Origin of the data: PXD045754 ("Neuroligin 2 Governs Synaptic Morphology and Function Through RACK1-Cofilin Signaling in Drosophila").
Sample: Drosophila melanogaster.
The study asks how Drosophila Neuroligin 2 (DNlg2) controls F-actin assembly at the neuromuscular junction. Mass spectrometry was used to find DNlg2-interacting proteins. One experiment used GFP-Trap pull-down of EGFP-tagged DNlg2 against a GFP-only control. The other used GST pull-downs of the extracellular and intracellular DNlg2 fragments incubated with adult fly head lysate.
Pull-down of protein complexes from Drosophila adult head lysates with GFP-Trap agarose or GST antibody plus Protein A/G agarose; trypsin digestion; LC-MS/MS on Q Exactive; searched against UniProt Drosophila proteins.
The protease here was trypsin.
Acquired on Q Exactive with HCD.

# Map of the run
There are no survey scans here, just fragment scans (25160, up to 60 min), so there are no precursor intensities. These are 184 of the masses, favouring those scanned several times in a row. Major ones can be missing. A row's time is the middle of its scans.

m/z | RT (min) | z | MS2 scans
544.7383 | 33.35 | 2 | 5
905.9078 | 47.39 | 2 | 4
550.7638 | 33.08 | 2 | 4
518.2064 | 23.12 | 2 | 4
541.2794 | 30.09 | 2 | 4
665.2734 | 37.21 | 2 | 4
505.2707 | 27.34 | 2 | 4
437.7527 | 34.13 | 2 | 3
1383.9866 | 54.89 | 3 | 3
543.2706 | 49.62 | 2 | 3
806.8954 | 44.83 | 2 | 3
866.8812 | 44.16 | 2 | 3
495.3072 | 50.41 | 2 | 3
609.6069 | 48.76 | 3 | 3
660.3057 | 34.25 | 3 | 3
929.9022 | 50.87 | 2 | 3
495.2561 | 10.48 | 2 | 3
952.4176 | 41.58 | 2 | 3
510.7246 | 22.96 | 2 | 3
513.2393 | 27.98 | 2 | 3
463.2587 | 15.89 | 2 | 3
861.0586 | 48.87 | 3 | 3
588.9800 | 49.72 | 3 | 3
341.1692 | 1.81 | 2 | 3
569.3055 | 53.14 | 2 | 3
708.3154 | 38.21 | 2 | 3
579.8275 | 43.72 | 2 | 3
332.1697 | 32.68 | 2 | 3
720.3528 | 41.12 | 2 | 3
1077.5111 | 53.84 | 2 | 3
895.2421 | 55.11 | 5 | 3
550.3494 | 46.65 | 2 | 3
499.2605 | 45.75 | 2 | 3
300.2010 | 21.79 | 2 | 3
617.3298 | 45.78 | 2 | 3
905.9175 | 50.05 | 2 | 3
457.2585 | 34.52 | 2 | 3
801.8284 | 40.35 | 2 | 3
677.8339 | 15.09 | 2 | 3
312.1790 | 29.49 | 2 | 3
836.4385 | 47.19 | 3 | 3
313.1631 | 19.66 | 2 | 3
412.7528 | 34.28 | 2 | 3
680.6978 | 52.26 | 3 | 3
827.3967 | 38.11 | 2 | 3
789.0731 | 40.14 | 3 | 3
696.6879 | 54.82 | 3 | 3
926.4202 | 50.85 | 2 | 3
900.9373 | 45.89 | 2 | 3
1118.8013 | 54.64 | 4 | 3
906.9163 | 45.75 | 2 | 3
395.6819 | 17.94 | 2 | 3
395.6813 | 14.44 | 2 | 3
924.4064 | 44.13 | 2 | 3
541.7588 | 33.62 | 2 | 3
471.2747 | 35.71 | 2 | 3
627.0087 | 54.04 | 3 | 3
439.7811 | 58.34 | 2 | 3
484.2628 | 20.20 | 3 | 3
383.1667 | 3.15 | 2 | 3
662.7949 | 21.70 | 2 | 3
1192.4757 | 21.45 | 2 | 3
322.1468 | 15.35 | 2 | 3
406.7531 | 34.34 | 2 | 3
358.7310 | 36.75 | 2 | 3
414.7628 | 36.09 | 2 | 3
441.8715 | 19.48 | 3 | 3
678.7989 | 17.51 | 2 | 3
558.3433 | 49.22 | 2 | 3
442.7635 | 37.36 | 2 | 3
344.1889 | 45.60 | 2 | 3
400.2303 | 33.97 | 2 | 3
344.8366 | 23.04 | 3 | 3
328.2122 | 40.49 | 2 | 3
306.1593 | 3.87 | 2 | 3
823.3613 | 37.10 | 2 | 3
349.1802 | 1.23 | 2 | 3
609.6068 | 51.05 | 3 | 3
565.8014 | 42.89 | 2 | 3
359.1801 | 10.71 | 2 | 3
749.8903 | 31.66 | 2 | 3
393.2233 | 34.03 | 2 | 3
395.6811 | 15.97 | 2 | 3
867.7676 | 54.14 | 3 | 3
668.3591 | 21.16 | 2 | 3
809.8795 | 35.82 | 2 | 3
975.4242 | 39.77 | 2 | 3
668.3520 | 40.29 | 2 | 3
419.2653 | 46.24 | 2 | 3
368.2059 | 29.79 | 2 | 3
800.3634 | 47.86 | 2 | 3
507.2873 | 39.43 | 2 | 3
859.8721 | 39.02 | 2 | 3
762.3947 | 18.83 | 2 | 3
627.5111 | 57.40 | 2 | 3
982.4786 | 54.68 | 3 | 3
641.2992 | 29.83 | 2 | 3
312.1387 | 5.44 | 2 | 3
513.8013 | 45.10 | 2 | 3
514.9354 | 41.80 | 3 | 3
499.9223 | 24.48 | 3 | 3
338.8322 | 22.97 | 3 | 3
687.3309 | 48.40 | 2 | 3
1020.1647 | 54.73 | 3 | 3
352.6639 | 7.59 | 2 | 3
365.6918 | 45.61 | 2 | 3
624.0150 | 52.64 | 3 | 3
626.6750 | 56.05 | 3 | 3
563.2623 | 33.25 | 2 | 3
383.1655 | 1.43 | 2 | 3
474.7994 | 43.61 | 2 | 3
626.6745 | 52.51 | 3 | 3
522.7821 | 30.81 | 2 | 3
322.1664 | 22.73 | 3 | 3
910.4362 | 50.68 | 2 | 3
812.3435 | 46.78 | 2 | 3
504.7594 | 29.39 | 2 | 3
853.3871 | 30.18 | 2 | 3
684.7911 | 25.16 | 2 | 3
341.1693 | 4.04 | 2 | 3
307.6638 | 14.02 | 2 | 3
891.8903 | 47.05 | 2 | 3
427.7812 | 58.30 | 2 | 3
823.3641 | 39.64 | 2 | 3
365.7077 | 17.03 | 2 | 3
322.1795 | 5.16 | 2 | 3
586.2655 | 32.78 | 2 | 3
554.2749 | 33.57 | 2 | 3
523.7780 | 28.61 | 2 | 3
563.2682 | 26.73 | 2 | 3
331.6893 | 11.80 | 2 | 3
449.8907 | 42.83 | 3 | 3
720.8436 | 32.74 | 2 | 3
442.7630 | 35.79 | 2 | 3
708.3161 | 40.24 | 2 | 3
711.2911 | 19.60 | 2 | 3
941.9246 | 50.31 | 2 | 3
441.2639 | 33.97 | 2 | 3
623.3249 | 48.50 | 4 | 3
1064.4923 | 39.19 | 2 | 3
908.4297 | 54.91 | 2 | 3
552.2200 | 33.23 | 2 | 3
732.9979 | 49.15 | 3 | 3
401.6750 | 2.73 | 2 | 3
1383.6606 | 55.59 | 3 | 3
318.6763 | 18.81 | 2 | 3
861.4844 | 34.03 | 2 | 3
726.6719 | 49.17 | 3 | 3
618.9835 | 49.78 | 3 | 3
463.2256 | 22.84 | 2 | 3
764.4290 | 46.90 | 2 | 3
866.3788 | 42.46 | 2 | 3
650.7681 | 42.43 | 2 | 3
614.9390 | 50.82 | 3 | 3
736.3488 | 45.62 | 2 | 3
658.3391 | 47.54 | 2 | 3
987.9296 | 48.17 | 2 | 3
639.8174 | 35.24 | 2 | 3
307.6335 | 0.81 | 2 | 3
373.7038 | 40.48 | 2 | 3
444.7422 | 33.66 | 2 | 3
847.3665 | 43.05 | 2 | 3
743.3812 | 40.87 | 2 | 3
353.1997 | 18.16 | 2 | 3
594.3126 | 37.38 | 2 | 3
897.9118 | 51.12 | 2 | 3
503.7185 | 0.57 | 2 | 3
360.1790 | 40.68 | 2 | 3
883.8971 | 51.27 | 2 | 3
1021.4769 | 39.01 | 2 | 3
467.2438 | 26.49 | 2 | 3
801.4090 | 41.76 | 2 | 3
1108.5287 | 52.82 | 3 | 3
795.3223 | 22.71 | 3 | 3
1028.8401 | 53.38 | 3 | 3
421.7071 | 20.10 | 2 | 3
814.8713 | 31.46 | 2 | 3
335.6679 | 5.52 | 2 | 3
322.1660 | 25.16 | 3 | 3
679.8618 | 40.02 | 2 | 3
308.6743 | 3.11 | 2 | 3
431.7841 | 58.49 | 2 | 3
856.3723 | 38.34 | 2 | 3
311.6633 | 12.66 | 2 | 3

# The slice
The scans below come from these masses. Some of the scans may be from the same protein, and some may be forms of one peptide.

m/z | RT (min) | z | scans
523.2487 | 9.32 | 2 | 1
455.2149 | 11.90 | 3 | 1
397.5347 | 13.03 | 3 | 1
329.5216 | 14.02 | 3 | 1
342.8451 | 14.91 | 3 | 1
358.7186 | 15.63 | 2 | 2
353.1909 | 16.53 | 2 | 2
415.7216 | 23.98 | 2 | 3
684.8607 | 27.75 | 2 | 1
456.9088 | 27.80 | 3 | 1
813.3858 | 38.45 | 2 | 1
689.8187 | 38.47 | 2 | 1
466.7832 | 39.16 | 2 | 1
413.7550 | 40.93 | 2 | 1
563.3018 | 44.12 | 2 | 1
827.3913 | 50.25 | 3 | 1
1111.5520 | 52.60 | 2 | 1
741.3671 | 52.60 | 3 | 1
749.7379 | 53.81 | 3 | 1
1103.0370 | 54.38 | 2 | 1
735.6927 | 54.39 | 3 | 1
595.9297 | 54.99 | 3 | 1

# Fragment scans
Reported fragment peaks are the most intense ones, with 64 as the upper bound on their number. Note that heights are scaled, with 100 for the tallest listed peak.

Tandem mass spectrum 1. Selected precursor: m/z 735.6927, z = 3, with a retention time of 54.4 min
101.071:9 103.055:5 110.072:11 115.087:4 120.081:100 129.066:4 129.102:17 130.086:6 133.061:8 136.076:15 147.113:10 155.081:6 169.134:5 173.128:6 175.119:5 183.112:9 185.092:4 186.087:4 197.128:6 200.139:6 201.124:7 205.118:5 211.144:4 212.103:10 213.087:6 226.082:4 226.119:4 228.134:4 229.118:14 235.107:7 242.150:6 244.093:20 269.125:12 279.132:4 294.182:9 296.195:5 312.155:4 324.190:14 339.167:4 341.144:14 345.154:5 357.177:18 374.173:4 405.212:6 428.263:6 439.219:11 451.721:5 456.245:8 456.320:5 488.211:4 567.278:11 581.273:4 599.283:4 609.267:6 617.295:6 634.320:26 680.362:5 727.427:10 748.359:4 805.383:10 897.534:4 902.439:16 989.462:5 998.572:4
Annotation: 147.113: y(1); 294.182: y(2); 634.320: y(5); 748.359: y(6); 805.383: y(7); 902.439: y(8); 451.721: y(8)(2+); 989.462: y(9); 324.190: b(3); 439.219: b(4); 567.278: b(5); 680.362: b(6); 129.102: y(1)-H2O; 130.086: y(1)-NH3; 405.212: y(3)-H2O; 617.295: y(5)-NH3; 183.112: a(2); 296.195: a(3); 155.081: int PG; 185.092: int SP; 186.087: int QG; 201.124: int ID-CO; 212.103: int NP; 229.118: int ID; 235.107: int FS; 242.150: int QI; 244.093: int DQ; 269.125: int PGN; 341.144: int PNE; 357.177: int IDQ; 456.245: int VIDQ; 488.211: int PNEF; 609.267: int PGNPNE; 101.071: immonium Q; 120.081: immonium F
Potential peptides:
- [Gln->pyro-Glu]-QVIDQIQGGFFSPGNPNEFK (prob. 99%)
Protein: Glycogen phosphorylase (Glyp, Q9XTL9)

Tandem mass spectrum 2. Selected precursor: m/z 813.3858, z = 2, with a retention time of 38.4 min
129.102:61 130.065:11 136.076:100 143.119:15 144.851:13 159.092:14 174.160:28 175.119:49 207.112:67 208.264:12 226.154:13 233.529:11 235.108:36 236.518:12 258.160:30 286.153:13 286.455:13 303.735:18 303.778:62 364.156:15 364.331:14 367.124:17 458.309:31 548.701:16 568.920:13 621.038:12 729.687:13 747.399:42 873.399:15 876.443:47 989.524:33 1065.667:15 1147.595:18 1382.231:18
Annotation: 175.119: y(1); 458.309: y(4); 747.399: y(7); 876.443: y(8); 989.524: y(9); 1147.595: y(11); 235.108: b(2); 207.112: a(2); 136.076: immonium Y
Potential peptides:
- YAEDGTIESSDLAVR (prob. 99%)
Protein: Oskyddad, isoform A (osy, Q86P18)

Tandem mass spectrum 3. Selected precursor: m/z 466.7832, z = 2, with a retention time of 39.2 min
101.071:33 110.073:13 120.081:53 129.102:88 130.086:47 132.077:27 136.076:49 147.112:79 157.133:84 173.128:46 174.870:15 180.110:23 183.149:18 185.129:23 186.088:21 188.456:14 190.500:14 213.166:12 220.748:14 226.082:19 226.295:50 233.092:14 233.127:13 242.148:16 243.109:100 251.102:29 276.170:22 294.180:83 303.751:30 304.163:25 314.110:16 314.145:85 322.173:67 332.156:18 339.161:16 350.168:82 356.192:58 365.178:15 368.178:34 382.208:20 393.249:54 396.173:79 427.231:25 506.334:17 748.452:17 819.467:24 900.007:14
Annotation: 147.112: y(1); 294.180: y(2); 393.249: y(3); 506.334: y(4); 819.467: y(7); 185.129: b(2); 427.231: b(4); 129.102: y(1)-H2O; 130.086: y(1)-NH3; 276.170: y(2)-H2O; 157.133: a(2); 314.145: int ANQ; 356.192: int NQI; 101.071: immonium Q; 120.081: immonium F
Potential peptides:
- IANQIVFK (prob. 99%)
Protein: Small ribosomal subunit protein eS19A (RpS19a, P39018)

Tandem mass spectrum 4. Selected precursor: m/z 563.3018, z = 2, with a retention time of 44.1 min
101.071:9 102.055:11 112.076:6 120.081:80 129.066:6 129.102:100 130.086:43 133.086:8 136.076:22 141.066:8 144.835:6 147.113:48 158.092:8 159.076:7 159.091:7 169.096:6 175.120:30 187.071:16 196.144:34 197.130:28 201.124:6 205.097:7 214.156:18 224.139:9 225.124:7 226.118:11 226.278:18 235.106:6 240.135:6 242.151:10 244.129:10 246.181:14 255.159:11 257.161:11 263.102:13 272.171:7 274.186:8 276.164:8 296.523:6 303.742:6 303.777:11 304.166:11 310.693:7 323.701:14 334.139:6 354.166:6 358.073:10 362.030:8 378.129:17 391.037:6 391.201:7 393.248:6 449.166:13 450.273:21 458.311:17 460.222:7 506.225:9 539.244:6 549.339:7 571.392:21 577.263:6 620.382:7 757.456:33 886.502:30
Annotation: 147.113: y(1); 246.181: y(2); 393.248: y(3); 450.273: y(4); 549.339: y(5); 620.382: y(6); 310.693: y(6)(2+); 244.129: b(2); 391.201: b(3); 506.225: b(4); 577.263: b(5); 129.102: y(1)-H2O; 130.086: y(1)-NH3; 226.118: b(2)-H2O; 304.166: int VGF; 334.139: int FDA; 378.129: int DFD; 449.166: int DFDA; 120.081: immonium F
Potential peptides:
- KDFDAVGFVK (prob. 99%)
Protein: ADP,ATP carrier protein (sesB, Q26365)

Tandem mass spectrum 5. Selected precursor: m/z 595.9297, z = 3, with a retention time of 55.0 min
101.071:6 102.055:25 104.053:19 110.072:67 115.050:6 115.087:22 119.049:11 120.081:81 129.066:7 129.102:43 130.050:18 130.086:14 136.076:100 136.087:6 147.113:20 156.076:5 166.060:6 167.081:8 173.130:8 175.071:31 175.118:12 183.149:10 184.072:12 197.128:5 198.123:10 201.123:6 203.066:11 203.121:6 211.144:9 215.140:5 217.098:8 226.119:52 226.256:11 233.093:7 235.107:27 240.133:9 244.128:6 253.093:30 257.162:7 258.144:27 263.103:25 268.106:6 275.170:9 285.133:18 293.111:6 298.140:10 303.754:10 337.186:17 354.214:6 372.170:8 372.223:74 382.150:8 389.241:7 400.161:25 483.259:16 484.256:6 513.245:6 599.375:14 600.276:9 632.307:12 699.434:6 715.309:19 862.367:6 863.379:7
Annotation: 147.113: y(1); 275.170: y(2); 372.223: y(3); 632.307: y(5); 203.066: b(2); 600.276: b(5); 715.309: b(6); 862.367: b(7); 129.102: y(1)-H2O; 130.086: y(1)-NH3; 257.162: y(2)-H2O; 258.144: y(2)-NH3; 354.214: y(3)-H2O; 483.259: y(4)-H2O; 372.170: y(6)-H2O(2+); 298.140: b(3)-H2O; 175.071: a(2); 173.130: int SL-CO; 198.123: int PQ-CO; 201.123: int SL; 226.119: int PQ; 235.107: int DF-CO; 253.093: int HD; 263.103: int DF; 285.133: int FH; 293.111: int YE; 400.161: int FHD; 513.245: int LFHD; 101.071: immonium Q; 102.055: immonium E; 104.053: immonium M; 110.072: immonium H; 120.081: immonium F; 136.076: immonium Y
Potential peptides:
- DSLFHDFYEMEPQK (prob. 99%)
Protein: Glycogen phosphorylase (Glyp, Q9XTL9)

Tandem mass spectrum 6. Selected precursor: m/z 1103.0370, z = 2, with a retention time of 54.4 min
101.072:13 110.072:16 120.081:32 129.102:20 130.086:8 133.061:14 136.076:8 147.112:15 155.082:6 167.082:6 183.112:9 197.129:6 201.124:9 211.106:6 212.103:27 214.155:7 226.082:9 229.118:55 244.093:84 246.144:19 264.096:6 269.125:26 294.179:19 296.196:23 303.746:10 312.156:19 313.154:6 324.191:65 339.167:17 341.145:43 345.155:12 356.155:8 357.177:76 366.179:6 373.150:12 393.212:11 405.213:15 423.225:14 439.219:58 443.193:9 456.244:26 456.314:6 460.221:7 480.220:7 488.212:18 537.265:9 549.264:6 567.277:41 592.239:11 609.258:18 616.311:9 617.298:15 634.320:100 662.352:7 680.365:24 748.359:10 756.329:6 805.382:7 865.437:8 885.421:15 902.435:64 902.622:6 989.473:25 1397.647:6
The same neutral mass as scan 1, in a different charge state and at about the same time. Shared peaks include scan 1's b(6), y(1), y(2), y(5), y(6), y(7), y(8) and y(9).
Annotation: 147.112: y(1); 294.179: y(2); 423.225: y(3); 537.265: y(4); 634.320: y(5); 748.359: y(6); 805.382: y(7); 902.435: y(8); 989.473: y(9); 1397.647: y(13); 211.106: b(2); 324.191: b(3); 439.219: b(4); 567.277: b(5); 680.365: b(6); 865.437: b(8); 129.102: y(1)-H2O; 130.086: y(1)-NH3; 405.213: y(3)-H2O; 616.311: y(5)-H2O; 617.298: y(5)-NH3; 885.421: y(8)-NH3; 549.264: b(5)-H2O; 662.352: b(6)-H2O; 183.112: a(2); 296.196: a(3); 155.082: int PG; 201.124: int ID-CO; 212.103: int NP; 229.118: int ID; 244.093: int DQ; 269.125: int PGN; 341.145: int PNE; 356.155: int SPGN; 357.177: int IDQ; 366.179: int PGNP; 456.244: int VIDQ; 480.220: int PGNPN; 488.212: int PNEF; 609.258: int PGNPNE; 101.072: immonium Q; 120.081: immonium F
Potential peptides:
- [Gln->pyro-Glu]-QVIDQIQGGFFSPGNPNEFK (prob. 99%)
Protein: Glycogen phosphorylase (Glyp, Q9XTL9)

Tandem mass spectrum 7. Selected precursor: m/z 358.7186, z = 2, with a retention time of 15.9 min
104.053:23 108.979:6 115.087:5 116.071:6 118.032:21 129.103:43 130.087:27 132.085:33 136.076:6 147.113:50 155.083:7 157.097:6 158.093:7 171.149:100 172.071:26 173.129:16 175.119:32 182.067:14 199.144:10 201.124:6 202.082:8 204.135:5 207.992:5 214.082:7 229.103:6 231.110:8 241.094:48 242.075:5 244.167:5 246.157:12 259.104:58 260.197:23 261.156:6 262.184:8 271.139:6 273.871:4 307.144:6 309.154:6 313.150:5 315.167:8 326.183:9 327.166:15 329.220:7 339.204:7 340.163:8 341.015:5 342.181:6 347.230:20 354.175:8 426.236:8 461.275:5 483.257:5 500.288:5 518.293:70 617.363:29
Annotation: 147.113: y(1); 260.197: y(2); 347.230: y(3); 461.275: y(4); 518.293: y(5); 617.363: y(6); 199.144: b(2); 129.103: y(1)-H2O; 130.087: y(1)-NH3; 329.220: y(3)-H2O; 500.288: y(5)-H2O; 171.149: a(2); 241.094: int GNS-H2O; 259.104: int GNS; 271.139: int VGN; 315.167: int NSL
Potential peptides:
- VVGNSLK (prob. 99%)
Protein: Tropomyosin-2 (Tm2, P09491)

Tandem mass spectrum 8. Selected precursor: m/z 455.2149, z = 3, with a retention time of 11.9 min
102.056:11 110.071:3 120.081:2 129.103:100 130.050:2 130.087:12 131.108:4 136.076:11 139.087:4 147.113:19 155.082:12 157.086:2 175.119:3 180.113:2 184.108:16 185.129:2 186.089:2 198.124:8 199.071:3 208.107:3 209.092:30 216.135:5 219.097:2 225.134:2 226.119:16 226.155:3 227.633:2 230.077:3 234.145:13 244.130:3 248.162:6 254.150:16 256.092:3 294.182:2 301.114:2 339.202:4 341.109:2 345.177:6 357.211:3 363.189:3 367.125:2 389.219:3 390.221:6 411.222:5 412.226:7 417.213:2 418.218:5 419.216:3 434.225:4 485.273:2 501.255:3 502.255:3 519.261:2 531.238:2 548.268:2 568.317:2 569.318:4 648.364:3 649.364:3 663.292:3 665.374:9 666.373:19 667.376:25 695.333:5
Annotation: 147.113: y(1); 234.145: y(2); 363.189: y(3); 434.225: y(4); 548.268: y(5); 663.292: y(6); 244.130: b(2); 357.211: b(3); 485.273: b(5); 129.103: y(1)-H2O; 130.087: y(1)-NH3; 345.177: y(3)-H2O; 531.238: y(5)-NH3; 226.119: b(2)-H2O; 339.202: b(3)-H2O; 411.222: b(4)-NH3; 216.135: a(2); 301.114: int DNA; 102.056: immonium E
Potential peptides:
- DKLAGSEDNAESK (prob. 99%)
Protein: ribose-phosphate diphosphokinase (Prps, Q9VT33)

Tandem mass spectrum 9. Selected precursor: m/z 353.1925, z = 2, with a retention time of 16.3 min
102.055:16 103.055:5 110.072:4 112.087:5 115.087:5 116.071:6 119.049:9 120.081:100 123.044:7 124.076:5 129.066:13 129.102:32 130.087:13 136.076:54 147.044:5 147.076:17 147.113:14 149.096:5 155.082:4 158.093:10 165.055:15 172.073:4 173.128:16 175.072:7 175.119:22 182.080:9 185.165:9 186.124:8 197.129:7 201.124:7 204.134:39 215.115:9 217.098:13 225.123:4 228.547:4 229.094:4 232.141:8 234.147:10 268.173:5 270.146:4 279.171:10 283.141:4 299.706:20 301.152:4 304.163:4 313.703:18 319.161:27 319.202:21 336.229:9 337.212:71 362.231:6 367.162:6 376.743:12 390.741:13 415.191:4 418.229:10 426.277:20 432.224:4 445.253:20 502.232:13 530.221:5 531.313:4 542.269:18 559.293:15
Annotation: 147.113: y(1); 204.134: y(2); 319.161: y(3); 418.229: y(4); 531.313: y(5); 175.072: b(2); 129.102: y(1)-H2O; 130.087: y(1)-NH3; 186.124: y(2)-H2O; 301.152: y(3)-H2O; 270.146: b(3)-H2O; 147.076: a(2)
Potential peptides:
- SSLVDGK (prob. 85%)
Protein: Fasciclin-1 (Fas1, P10674)

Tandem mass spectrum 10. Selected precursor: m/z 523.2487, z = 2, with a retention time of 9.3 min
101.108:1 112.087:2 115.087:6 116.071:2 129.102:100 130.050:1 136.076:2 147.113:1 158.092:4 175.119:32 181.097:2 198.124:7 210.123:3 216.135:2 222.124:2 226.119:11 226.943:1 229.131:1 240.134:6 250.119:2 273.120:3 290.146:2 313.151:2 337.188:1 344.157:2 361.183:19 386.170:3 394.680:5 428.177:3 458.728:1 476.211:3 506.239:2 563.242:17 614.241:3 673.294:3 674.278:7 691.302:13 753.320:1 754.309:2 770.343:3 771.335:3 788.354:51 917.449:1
Annotation: 175.119: y(1); 290.146: y(2); 361.183: y(3); 476.211: y(4); 563.242: y(5); 691.302: y(6); 788.354: y(7); 394.680: y(7)(2+); 458.728: y(8)(2+); 130.050: b(1); 158.092: y(1)-NH3; 273.120: y(2)-NH3; 344.157: y(3)-NH3; 673.294: y(6)-H2O; 674.278: y(6)-NH3; 770.343: y(7)-H2O; 386.170: y(7)-NH3(2+); 240.134: b(2)-H2O; 337.188: b(3)-H2O; 198.124: int PQ-CO; 226.119: int PQ; 313.151: int PQS; 428.177: int PQSD; 614.241: int PQSDAD; 101.108: immonium K; 112.087: immonium R-NH3
Potential peptides:
- [Acetyl]-SKPQSDADR (prob. 99%)
Protein: Glycogen phosphorylase (Glyp, Q9XTL9)

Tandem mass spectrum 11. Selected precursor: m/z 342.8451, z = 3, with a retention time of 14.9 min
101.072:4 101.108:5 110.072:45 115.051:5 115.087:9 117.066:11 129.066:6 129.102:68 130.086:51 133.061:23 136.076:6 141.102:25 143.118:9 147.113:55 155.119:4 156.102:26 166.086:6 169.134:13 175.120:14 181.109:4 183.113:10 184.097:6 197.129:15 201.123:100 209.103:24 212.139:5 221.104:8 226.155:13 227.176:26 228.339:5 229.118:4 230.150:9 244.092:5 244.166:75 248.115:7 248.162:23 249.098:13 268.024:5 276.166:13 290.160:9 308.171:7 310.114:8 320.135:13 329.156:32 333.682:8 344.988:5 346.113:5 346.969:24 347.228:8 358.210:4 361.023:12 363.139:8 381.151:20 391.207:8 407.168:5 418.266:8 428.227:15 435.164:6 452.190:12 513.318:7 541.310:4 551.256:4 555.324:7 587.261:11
Annotation: 147.113: y(1); 248.162: y(2); 347.228: y(3); 418.266: y(4); 555.324: y(5); 229.118: b(2); 129.102: y(1)-H2O; 130.086: y(1)-NH3; 230.150: y(2)-H2O; 333.682: y(6)-NH3(2+); 201.123: a(2); 308.171: int HAV; 381.151: int DQH; 452.190: int DQHA; 101.072: immonium Q; 101.108: immonium K; 110.072: immonium H
Potential peptides:
- DIDQHAVTK (prob. 99%)
Protein: Small ribosomal subunit protein eS19A (RpS19a, P39018)

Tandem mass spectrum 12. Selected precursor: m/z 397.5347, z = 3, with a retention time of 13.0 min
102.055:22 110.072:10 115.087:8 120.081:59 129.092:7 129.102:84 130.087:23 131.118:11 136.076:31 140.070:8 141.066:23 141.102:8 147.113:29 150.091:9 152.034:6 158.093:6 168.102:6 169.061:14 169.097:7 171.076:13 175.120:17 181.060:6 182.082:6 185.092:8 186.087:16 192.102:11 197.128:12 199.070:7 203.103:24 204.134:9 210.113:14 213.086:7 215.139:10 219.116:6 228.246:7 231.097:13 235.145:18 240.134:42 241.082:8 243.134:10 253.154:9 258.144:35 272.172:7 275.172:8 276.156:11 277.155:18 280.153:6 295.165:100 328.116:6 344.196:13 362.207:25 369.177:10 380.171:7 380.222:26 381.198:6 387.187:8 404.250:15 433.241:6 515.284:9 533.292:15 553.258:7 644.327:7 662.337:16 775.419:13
Annotation: 147.113: y(1); 276.156: y(2); 404.250: y(3); 533.292: y(4); 662.337: y(5); 775.419: y(6); 186.087: b(2); 129.102: y(1)-H2O; 130.087: y(1)-NH3; 258.144: y(2)-H2O; 515.284: y(4)-H2O; 644.327: y(5)-H2O; 169.061: b(2)-NH3; 158.093: a(2); 369.177: int EEK-H2O; 387.187: int EEK; 102.055: immonium E
Potential peptides:
- ANTELEEKEK (prob. 99%)
Protein: Tropomyosin-2 (Tm2, P09491)

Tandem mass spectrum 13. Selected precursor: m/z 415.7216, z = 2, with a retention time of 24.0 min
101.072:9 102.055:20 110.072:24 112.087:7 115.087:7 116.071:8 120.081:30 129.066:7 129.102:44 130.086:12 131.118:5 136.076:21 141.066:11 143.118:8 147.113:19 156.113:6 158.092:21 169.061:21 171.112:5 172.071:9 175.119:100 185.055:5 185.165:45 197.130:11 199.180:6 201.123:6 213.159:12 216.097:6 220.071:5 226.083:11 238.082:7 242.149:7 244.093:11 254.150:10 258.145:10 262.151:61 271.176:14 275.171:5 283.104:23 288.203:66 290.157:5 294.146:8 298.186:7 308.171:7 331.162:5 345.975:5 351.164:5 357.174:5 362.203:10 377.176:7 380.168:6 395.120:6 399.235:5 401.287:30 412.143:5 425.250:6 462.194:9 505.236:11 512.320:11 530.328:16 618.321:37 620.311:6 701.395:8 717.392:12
Annotation: 175.119: y(1); 288.203: y(2); 401.287: y(3); 530.328: y(4); 701.395: y(6); 244.093: b(2); 158.092: y(1)-NH3; 271.176: y(2)-NH3; 512.320: y(4)-H2O; 226.083: b(2)-H2O; 283.104: b(3)-H2O; 412.143: b(4)-H2O; 102.055: a(1); 216.097: a(2); 112.087: immonium R-NH3
Potential peptides:
- ENGELLR (prob. 50%)
- ENGELIR (prob. 50%)
Leucine and isoleucine cannot be told apart here.
Protein: Glutamate receptor 1 (GluRIA, Q03445) (or a close relative)

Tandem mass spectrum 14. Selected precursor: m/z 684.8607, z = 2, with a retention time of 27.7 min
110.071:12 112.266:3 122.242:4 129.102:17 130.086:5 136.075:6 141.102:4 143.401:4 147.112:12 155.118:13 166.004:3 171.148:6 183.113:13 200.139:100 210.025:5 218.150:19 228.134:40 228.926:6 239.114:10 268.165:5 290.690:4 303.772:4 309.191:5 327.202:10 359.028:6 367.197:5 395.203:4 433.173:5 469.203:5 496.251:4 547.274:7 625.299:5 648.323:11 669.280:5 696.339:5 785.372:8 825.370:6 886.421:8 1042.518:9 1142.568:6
Annotation: 147.112: y(1); 218.150: y(2); 547.274: y(5); 648.323: y(6); 785.372: y(7); 886.421: y(8); 1042.518: y(10); 228.134: b(2); 327.202: b(3); 129.102: y(1)-H2O; 130.086: y(1)-NH3; 309.191: b(3)-H2O; 367.197: b(4)-NH3; 200.139: a(2); 239.114: int TH; 395.203: int GVTH; 469.203: int THTE; 110.071: immonium H
Potential peptides:
- NLVGVTHTEAEAK (prob. 99%)
Protein: Cytochrome c1, heme protein, mitochondrial (Cyt-c1, Q9VRL0)

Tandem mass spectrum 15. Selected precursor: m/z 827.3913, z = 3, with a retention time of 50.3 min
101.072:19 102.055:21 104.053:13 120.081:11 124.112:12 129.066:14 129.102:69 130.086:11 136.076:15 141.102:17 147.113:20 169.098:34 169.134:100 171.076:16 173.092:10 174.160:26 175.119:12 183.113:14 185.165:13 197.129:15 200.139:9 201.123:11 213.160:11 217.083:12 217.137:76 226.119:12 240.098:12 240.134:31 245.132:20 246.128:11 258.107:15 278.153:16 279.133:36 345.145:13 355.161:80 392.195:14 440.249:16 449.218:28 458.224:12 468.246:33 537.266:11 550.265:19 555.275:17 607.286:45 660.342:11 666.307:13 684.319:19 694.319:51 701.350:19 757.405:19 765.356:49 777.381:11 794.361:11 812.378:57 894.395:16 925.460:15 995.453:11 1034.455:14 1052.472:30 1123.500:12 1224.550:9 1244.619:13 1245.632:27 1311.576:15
Annotation: 147.113: y(1); 278.153: y(2); 392.195: y(3); 449.218: y(4); 550.265: y(5); 607.286: y(6); 694.319: y(7); 765.356: y(8); 894.395: y(9); 995.453: y(10); 1052.472: y(11); 1123.500: y(12); 1224.550: y(13); 1311.576: y(14); 245.132: b(2); 129.102: y(1)-H2O; 130.086: y(1)-NH3; 1034.455: y(11)-H2O; 217.137: a(2); 240.134: int PAA; 258.107: int AAD; 355.161: int PAAD; 458.224: int LSEQ; 468.246: int PAADL; 555.275: int PAADLS; 101.072: immonium Q; 102.055: immonium E; 104.053: immonium M
Potential peptides:
- IMPAADLSEQISTAGTEASGTGNMK (prob. 99%)
Protein: Glycogen phosphorylase (Glyp, Q9XTL9)

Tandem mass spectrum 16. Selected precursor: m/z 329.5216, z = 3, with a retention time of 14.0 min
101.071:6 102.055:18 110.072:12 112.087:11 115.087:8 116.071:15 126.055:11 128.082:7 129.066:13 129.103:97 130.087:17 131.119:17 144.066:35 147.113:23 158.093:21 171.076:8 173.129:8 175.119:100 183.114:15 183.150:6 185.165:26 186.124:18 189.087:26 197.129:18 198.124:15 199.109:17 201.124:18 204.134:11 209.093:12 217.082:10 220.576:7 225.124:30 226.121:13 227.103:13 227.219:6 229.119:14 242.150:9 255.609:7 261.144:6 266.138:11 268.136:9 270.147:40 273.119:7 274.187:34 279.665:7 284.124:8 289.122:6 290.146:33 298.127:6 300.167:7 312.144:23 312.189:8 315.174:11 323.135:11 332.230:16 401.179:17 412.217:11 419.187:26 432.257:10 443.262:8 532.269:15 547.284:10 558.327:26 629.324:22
Annotation: 147.113: y(1); 332.230: y(3); 558.327: y(5); 279.665: y(5)(2+); 129.103: y(1)-H2O; 130.087: y(1)-NH3; 443.262: y(4)-H2O; 412.217: b(8)-NH3(2+); 185.165: a(2); 102.055: immonium E
Potential peptides:
- VIDTPEGKK (prob. 90%)
Protein: Glycogen phosphorylase (Glyp, Q9XTL9)

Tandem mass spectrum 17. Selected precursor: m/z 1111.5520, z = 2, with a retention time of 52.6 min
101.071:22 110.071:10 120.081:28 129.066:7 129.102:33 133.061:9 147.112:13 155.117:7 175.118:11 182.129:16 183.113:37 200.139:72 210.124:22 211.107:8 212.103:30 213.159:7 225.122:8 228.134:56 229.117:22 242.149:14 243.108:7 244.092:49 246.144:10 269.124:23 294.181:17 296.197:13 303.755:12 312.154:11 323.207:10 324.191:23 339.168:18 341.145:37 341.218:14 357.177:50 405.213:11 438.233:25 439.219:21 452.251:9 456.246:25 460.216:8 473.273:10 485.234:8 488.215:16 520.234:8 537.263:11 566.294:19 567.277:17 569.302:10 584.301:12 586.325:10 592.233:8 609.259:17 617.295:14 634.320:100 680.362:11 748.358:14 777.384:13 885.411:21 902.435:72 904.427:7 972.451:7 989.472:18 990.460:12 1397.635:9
Relative to scan 6, the neutral mass is about 17.03 Da heavier. The peaks in common include scan 6's y(1), y(2), y(4), y(5), y(6), y(8), y(9) and y(13). Moved by the same mass: scan 6's b(2) to 228.134, b(3) to 341.218, b(4) to 456.246, b(5) to 584.301.
Annotation: 147.112: y(1); 294.181: y(2); 537.263: y(4); 634.320: y(5); 748.358: y(6); 902.435: y(8); 989.472: y(9); 1397.635: y(13); 228.134: b(2); 341.218: b(3); 456.246: b(4); 584.301: b(5); 129.102: y(1)-H2O; 405.213: y(3)-H2O; 520.234: y(4)-NH3; 617.295: y(5)-NH3; 885.411: y(8)-NH3; 972.451: y(9)-NH3; 210.124: b(2)-H2O; 211.107: b(2)-NH3; 323.207: b(3)-H2O; 324.191: b(3)-NH3; 438.233: b(4)-H2O; 439.219: b(4)-NH3; 566.294: b(5)-H2O; 567.277: b(5)-NH3; 680.362: b(6)-NH3; 101.071: a(1); 200.139: a(2); 212.103: int NP; 213.159: int VI; 229.117: int ID; 242.149: int QI; 243.108: int QGG; 244.092: int DQ; 269.124: int PGN; 341.145: int PNE; 357.177: int IDQ; 485.234: int DQIQ; 488.215: int PNEF; 609.259: int PGNPNE; 120.081: immonium F
Potential peptides:
- QVIDQIQGGFFSPGNPNEFK (prob. 99%)
Protein: Glycogen phosphorylase (Glyp, Q9XTL9)

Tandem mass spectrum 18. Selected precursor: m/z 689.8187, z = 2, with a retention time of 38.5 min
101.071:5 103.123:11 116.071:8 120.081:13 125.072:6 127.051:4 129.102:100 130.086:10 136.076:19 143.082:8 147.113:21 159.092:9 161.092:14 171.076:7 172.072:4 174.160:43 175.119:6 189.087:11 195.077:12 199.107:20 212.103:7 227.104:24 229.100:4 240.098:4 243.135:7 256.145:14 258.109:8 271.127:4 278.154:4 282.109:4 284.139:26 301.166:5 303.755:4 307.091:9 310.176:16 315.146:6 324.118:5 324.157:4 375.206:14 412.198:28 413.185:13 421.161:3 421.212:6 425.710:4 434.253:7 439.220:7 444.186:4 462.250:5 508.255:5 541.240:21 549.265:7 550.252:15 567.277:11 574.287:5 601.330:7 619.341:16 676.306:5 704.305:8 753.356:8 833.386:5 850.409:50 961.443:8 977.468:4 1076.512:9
Annotation: 147.113: y(1); 310.176: y(2); 439.220: y(3); 567.277: y(4); 753.356: y(5); 850.409: y(6); 425.710: y(6)(2+); 1076.512: y(8); 189.087: b(2); 129.102: y(1)-H2O; 130.086: y(1)-NH3; 421.212: y(3)-H2O; 549.265: y(4)-H2O; 550.252: y(4)-NH3; 833.386: y(6)-NH3; 961.443: y(7)-H2O; 171.076: b(2)-H2O; 161.092: a(2); 324.157: int PEP; 412.198: int PWQ; 413.185: int EPW; 444.186: int WQE; 541.240: int EPWQ; 704.305: int PWQEY; 101.071: immonium Q; 136.076: immonium Y; 159.092: immonium W
Potential peptides:
- TSNPEPWQEYK (prob. 99%)
Protein: GEO09626p1 (ND-MLRQ, Q8SYJ2)

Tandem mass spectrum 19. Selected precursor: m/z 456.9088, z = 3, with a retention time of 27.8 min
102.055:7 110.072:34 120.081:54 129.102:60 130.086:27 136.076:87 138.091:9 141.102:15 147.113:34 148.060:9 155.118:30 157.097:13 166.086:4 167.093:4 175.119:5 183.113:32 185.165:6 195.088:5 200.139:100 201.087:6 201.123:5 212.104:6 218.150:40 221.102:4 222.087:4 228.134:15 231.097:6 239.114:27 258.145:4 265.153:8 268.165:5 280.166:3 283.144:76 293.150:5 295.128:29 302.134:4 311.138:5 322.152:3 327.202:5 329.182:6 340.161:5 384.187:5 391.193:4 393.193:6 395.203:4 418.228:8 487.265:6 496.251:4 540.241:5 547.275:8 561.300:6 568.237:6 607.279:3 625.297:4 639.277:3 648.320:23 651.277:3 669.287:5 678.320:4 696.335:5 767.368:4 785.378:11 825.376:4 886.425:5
The same neutral mass as scan 14, in a different charge state and at about the same time. Shared peaks include scan 14's b(2), b(3), y(1), y(2), y(5), y(6), y(7) and y(8).
Annotation: 147.113: y(1); 218.150: y(2); 418.228: y(4); 547.275: y(5); 648.320: y(6); 785.378: y(7); 393.193: y(7)(2+); 886.425: y(8); 228.134: b(2); 327.202: b(3); 129.102: y(1)-H2O; 130.086: y(1)-NH3; 201.123: y(2)-NH3; 329.182: y(3)-H2O; 767.368: y(7)-H2O; 384.187: y(7)-H2O(2+); 200.139: a(2); 258.145: int GVT; 302.134: int TEA; 322.152: int THT-H2O; 340.161: int THT; 395.203: int GVTH; 102.055: immonium E; 110.072: immonium H
Potential peptides:
- NLVGVTHTEAEAK (prob. 99%)
Protein: Cytochrome c1, heme protein, mitochondrial (Cyt-c1, Q9VRL0)

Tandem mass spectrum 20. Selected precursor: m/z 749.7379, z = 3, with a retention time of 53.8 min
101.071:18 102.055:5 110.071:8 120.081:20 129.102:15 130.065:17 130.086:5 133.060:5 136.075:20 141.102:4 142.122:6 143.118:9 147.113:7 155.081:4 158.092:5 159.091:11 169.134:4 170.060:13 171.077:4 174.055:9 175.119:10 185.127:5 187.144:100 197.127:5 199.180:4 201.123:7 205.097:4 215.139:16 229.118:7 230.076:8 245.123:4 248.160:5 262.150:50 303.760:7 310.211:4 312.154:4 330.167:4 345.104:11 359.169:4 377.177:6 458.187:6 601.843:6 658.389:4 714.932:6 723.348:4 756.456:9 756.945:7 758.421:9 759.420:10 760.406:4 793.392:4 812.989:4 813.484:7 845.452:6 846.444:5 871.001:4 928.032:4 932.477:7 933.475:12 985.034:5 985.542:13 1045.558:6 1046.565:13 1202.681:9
Annotation: -
Potential peptides: unassigned

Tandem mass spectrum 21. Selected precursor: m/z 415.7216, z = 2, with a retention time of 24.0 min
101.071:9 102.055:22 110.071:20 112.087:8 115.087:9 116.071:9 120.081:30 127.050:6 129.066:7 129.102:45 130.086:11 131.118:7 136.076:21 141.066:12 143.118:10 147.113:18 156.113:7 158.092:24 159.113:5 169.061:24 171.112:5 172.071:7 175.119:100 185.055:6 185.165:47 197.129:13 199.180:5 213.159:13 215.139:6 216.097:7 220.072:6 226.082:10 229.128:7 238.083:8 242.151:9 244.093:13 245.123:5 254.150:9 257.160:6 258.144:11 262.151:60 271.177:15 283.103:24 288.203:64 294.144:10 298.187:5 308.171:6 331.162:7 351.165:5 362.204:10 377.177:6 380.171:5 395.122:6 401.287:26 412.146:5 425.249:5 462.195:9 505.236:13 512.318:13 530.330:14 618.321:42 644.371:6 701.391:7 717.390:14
Annotation: 175.119: y(1); 288.203: y(2); 401.287: y(3); 530.330: y(4); 701.391: y(6); 244.093: b(2); 158.092: y(1)-NH3; 271.177: y(2)-NH3; 512.318: y(4)-H2O; 226.082: b(2)-H2O; 283.103: b(3)-H2O; 412.146: b(4)-H2O; 102.055: a(1); 216.097: a(2); 112.087: immonium R-NH3
Potential peptides:
- ENGELLR (prob. 50%)
- ENGELIR (prob. 50%)
Leucine and isoleucine cannot be told apart here.
Protein: Glutamate receptor 1 (GluRIA, Q03445) (or a close relative)

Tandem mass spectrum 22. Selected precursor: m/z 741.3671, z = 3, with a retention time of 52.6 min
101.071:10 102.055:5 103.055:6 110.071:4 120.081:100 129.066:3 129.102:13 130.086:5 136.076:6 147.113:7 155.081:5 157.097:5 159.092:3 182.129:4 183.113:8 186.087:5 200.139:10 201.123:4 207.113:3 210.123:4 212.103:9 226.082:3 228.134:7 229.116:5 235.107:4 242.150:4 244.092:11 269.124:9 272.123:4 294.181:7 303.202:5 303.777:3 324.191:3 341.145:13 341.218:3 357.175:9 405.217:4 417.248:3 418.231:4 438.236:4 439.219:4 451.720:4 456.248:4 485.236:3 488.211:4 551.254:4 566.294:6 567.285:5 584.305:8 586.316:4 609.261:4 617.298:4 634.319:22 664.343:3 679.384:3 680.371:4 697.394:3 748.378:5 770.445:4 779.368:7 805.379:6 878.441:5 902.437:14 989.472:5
The same neutral mass as scan 17, at another charge and at about the same time. Recurring here: that scan's b(3), b(4), b(5), y(1), y(2), y(5), y(8) and y(9).
Annotation: 147.113: y(1); 294.181: y(2); 634.319: y(5); 805.379: y(7); 902.437: y(8); 451.720: y(8)(2+); 989.472: y(9); 228.134: b(2); 341.218: b(3); 456.248: b(4); 584.305: b(5); 697.394: b(6); 129.102: y(1)-H2O; 130.086: y(1)-NH3; 405.217: y(3)-H2O; 617.298: y(5)-NH3; 210.123: b(2)-H2O; 324.191: b(3)-NH3; 438.236: b(4)-H2O; 439.219: b(4)-NH3; 566.294: b(5)-H2O; 567.285: b(5)-NH3; 679.384: b(6)-H2O; 101.071: a(1); 200.139: a(2); 155.081: int PG; 186.087: int QG; 201.123: int ID-CO; 207.113: int FS-CO; 212.103: int NP; 229.116: int ID; 235.107: int FS; 242.150: int QI; 244.092: int DQ; 269.124: int PGN; 341.145: int PNE; 357.175: int IDQ; 485.236: int DQIQ; 488.211: int PNEF; 609.261: int PGNPNE; 102.055: immonium E; 120.081: immonium F
Potential peptides:
- QVIDQIQGGFFSPGNPNEFK (prob. 99%)
Protein: Glycogen phosphorylase (Glyp, Q9XTL9)

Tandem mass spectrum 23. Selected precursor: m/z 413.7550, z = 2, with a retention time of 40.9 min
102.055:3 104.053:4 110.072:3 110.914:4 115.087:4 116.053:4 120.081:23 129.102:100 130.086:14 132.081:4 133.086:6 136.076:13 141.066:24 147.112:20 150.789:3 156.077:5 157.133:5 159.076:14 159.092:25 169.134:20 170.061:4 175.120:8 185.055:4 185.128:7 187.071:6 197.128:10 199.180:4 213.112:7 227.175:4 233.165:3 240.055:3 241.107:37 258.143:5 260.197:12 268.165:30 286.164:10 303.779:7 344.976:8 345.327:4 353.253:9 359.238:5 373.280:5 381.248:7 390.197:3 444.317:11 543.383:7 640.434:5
Annotation: 147.112: y(1); 260.197: y(2); 373.280: y(3); 444.317: y(4); 543.383: y(5); 640.434: y(6); 187.071: b(2); 129.102: y(1)-H2O; 130.086: y(1)-NH3; 159.076: a(2)
Potential peptides:
- ADPVAILK (prob. 95%)
Protein: RH40749p (Cpr97Ea, Q6NR62)

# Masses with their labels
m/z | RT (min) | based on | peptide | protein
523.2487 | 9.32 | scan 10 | [Acetyl]-SKPQSDADR | Glyp
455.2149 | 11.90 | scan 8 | DKLAGSEDNAESK | Prps
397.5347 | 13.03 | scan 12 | ANTELEEKEK | Tm2
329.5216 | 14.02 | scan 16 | VIDTPEGKK | Glyp
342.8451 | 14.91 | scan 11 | DIDQHAVTK | RpS19a
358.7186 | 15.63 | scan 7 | VVGNSLK | Tm2
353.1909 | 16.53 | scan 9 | SSLVDGK | Fas1
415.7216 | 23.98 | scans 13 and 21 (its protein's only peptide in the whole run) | ENGELLR (I or L uncertain) | GluRIA (or a close relative) (rests on one peptide)
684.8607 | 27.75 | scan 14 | NLVGVTHTEAEAK | Cyt-c1
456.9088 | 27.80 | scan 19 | NLVGVTHTEAEAK | Cyt-c1
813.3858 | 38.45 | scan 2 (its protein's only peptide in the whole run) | YAEDGTIESSDLAVR | osy (rests on one peptide)
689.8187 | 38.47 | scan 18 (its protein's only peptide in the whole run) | TSNPEPWQEYK | ND-MLRQ (rests on one peptide)
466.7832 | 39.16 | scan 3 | IANQIVFK | RpS19a
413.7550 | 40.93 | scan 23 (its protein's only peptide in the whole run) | ADPVAILK | Cpr97Ea (rests on one peptide)
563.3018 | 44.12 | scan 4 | KDFDAVGFVK | sesB
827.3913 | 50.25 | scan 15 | IMPAADLSEQISTAGTEASGTGNMK | Glyp
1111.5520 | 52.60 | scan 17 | QVIDQIQGGFFSPGNPNEFK | Glyp
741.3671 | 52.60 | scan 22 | QVIDQIQGGFFSPGNPNEFK | Glyp
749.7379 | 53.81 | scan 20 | unassigned | -
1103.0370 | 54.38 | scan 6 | [Gln->pyro-Glu]-QVIDQIQGGFFSPGNPNEFK | Glyp
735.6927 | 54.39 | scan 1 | [Gln->pyro-Glu]-QVIDQIQGGFFSPGNPNEFK | Glyp
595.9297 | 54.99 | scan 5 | DSLFHDFYEMEPQK | Glyp

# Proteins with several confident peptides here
- Scans 1, 5, 6, 10, 15, 16, 17 and 22: 5 peptides of Glycogen phosphorylase (Glyp, Q9XTL9). These scans cover residues 2-10, 207-215, 466-479, 657-681 and 741-760 of its 844 residues.
- Scans 3 and 11: 2 peptides of Small ribosomal subunit protein eS19A (RpS19a, P39018). These scans cover residues 8-16 and 134-141 of its 156 residues.
- Scans 7 and 12: 2 peptides of Tropomyosin-2 (Tm2, P09491). These scans cover residues 67-76 and 199-205 of its 284 residues.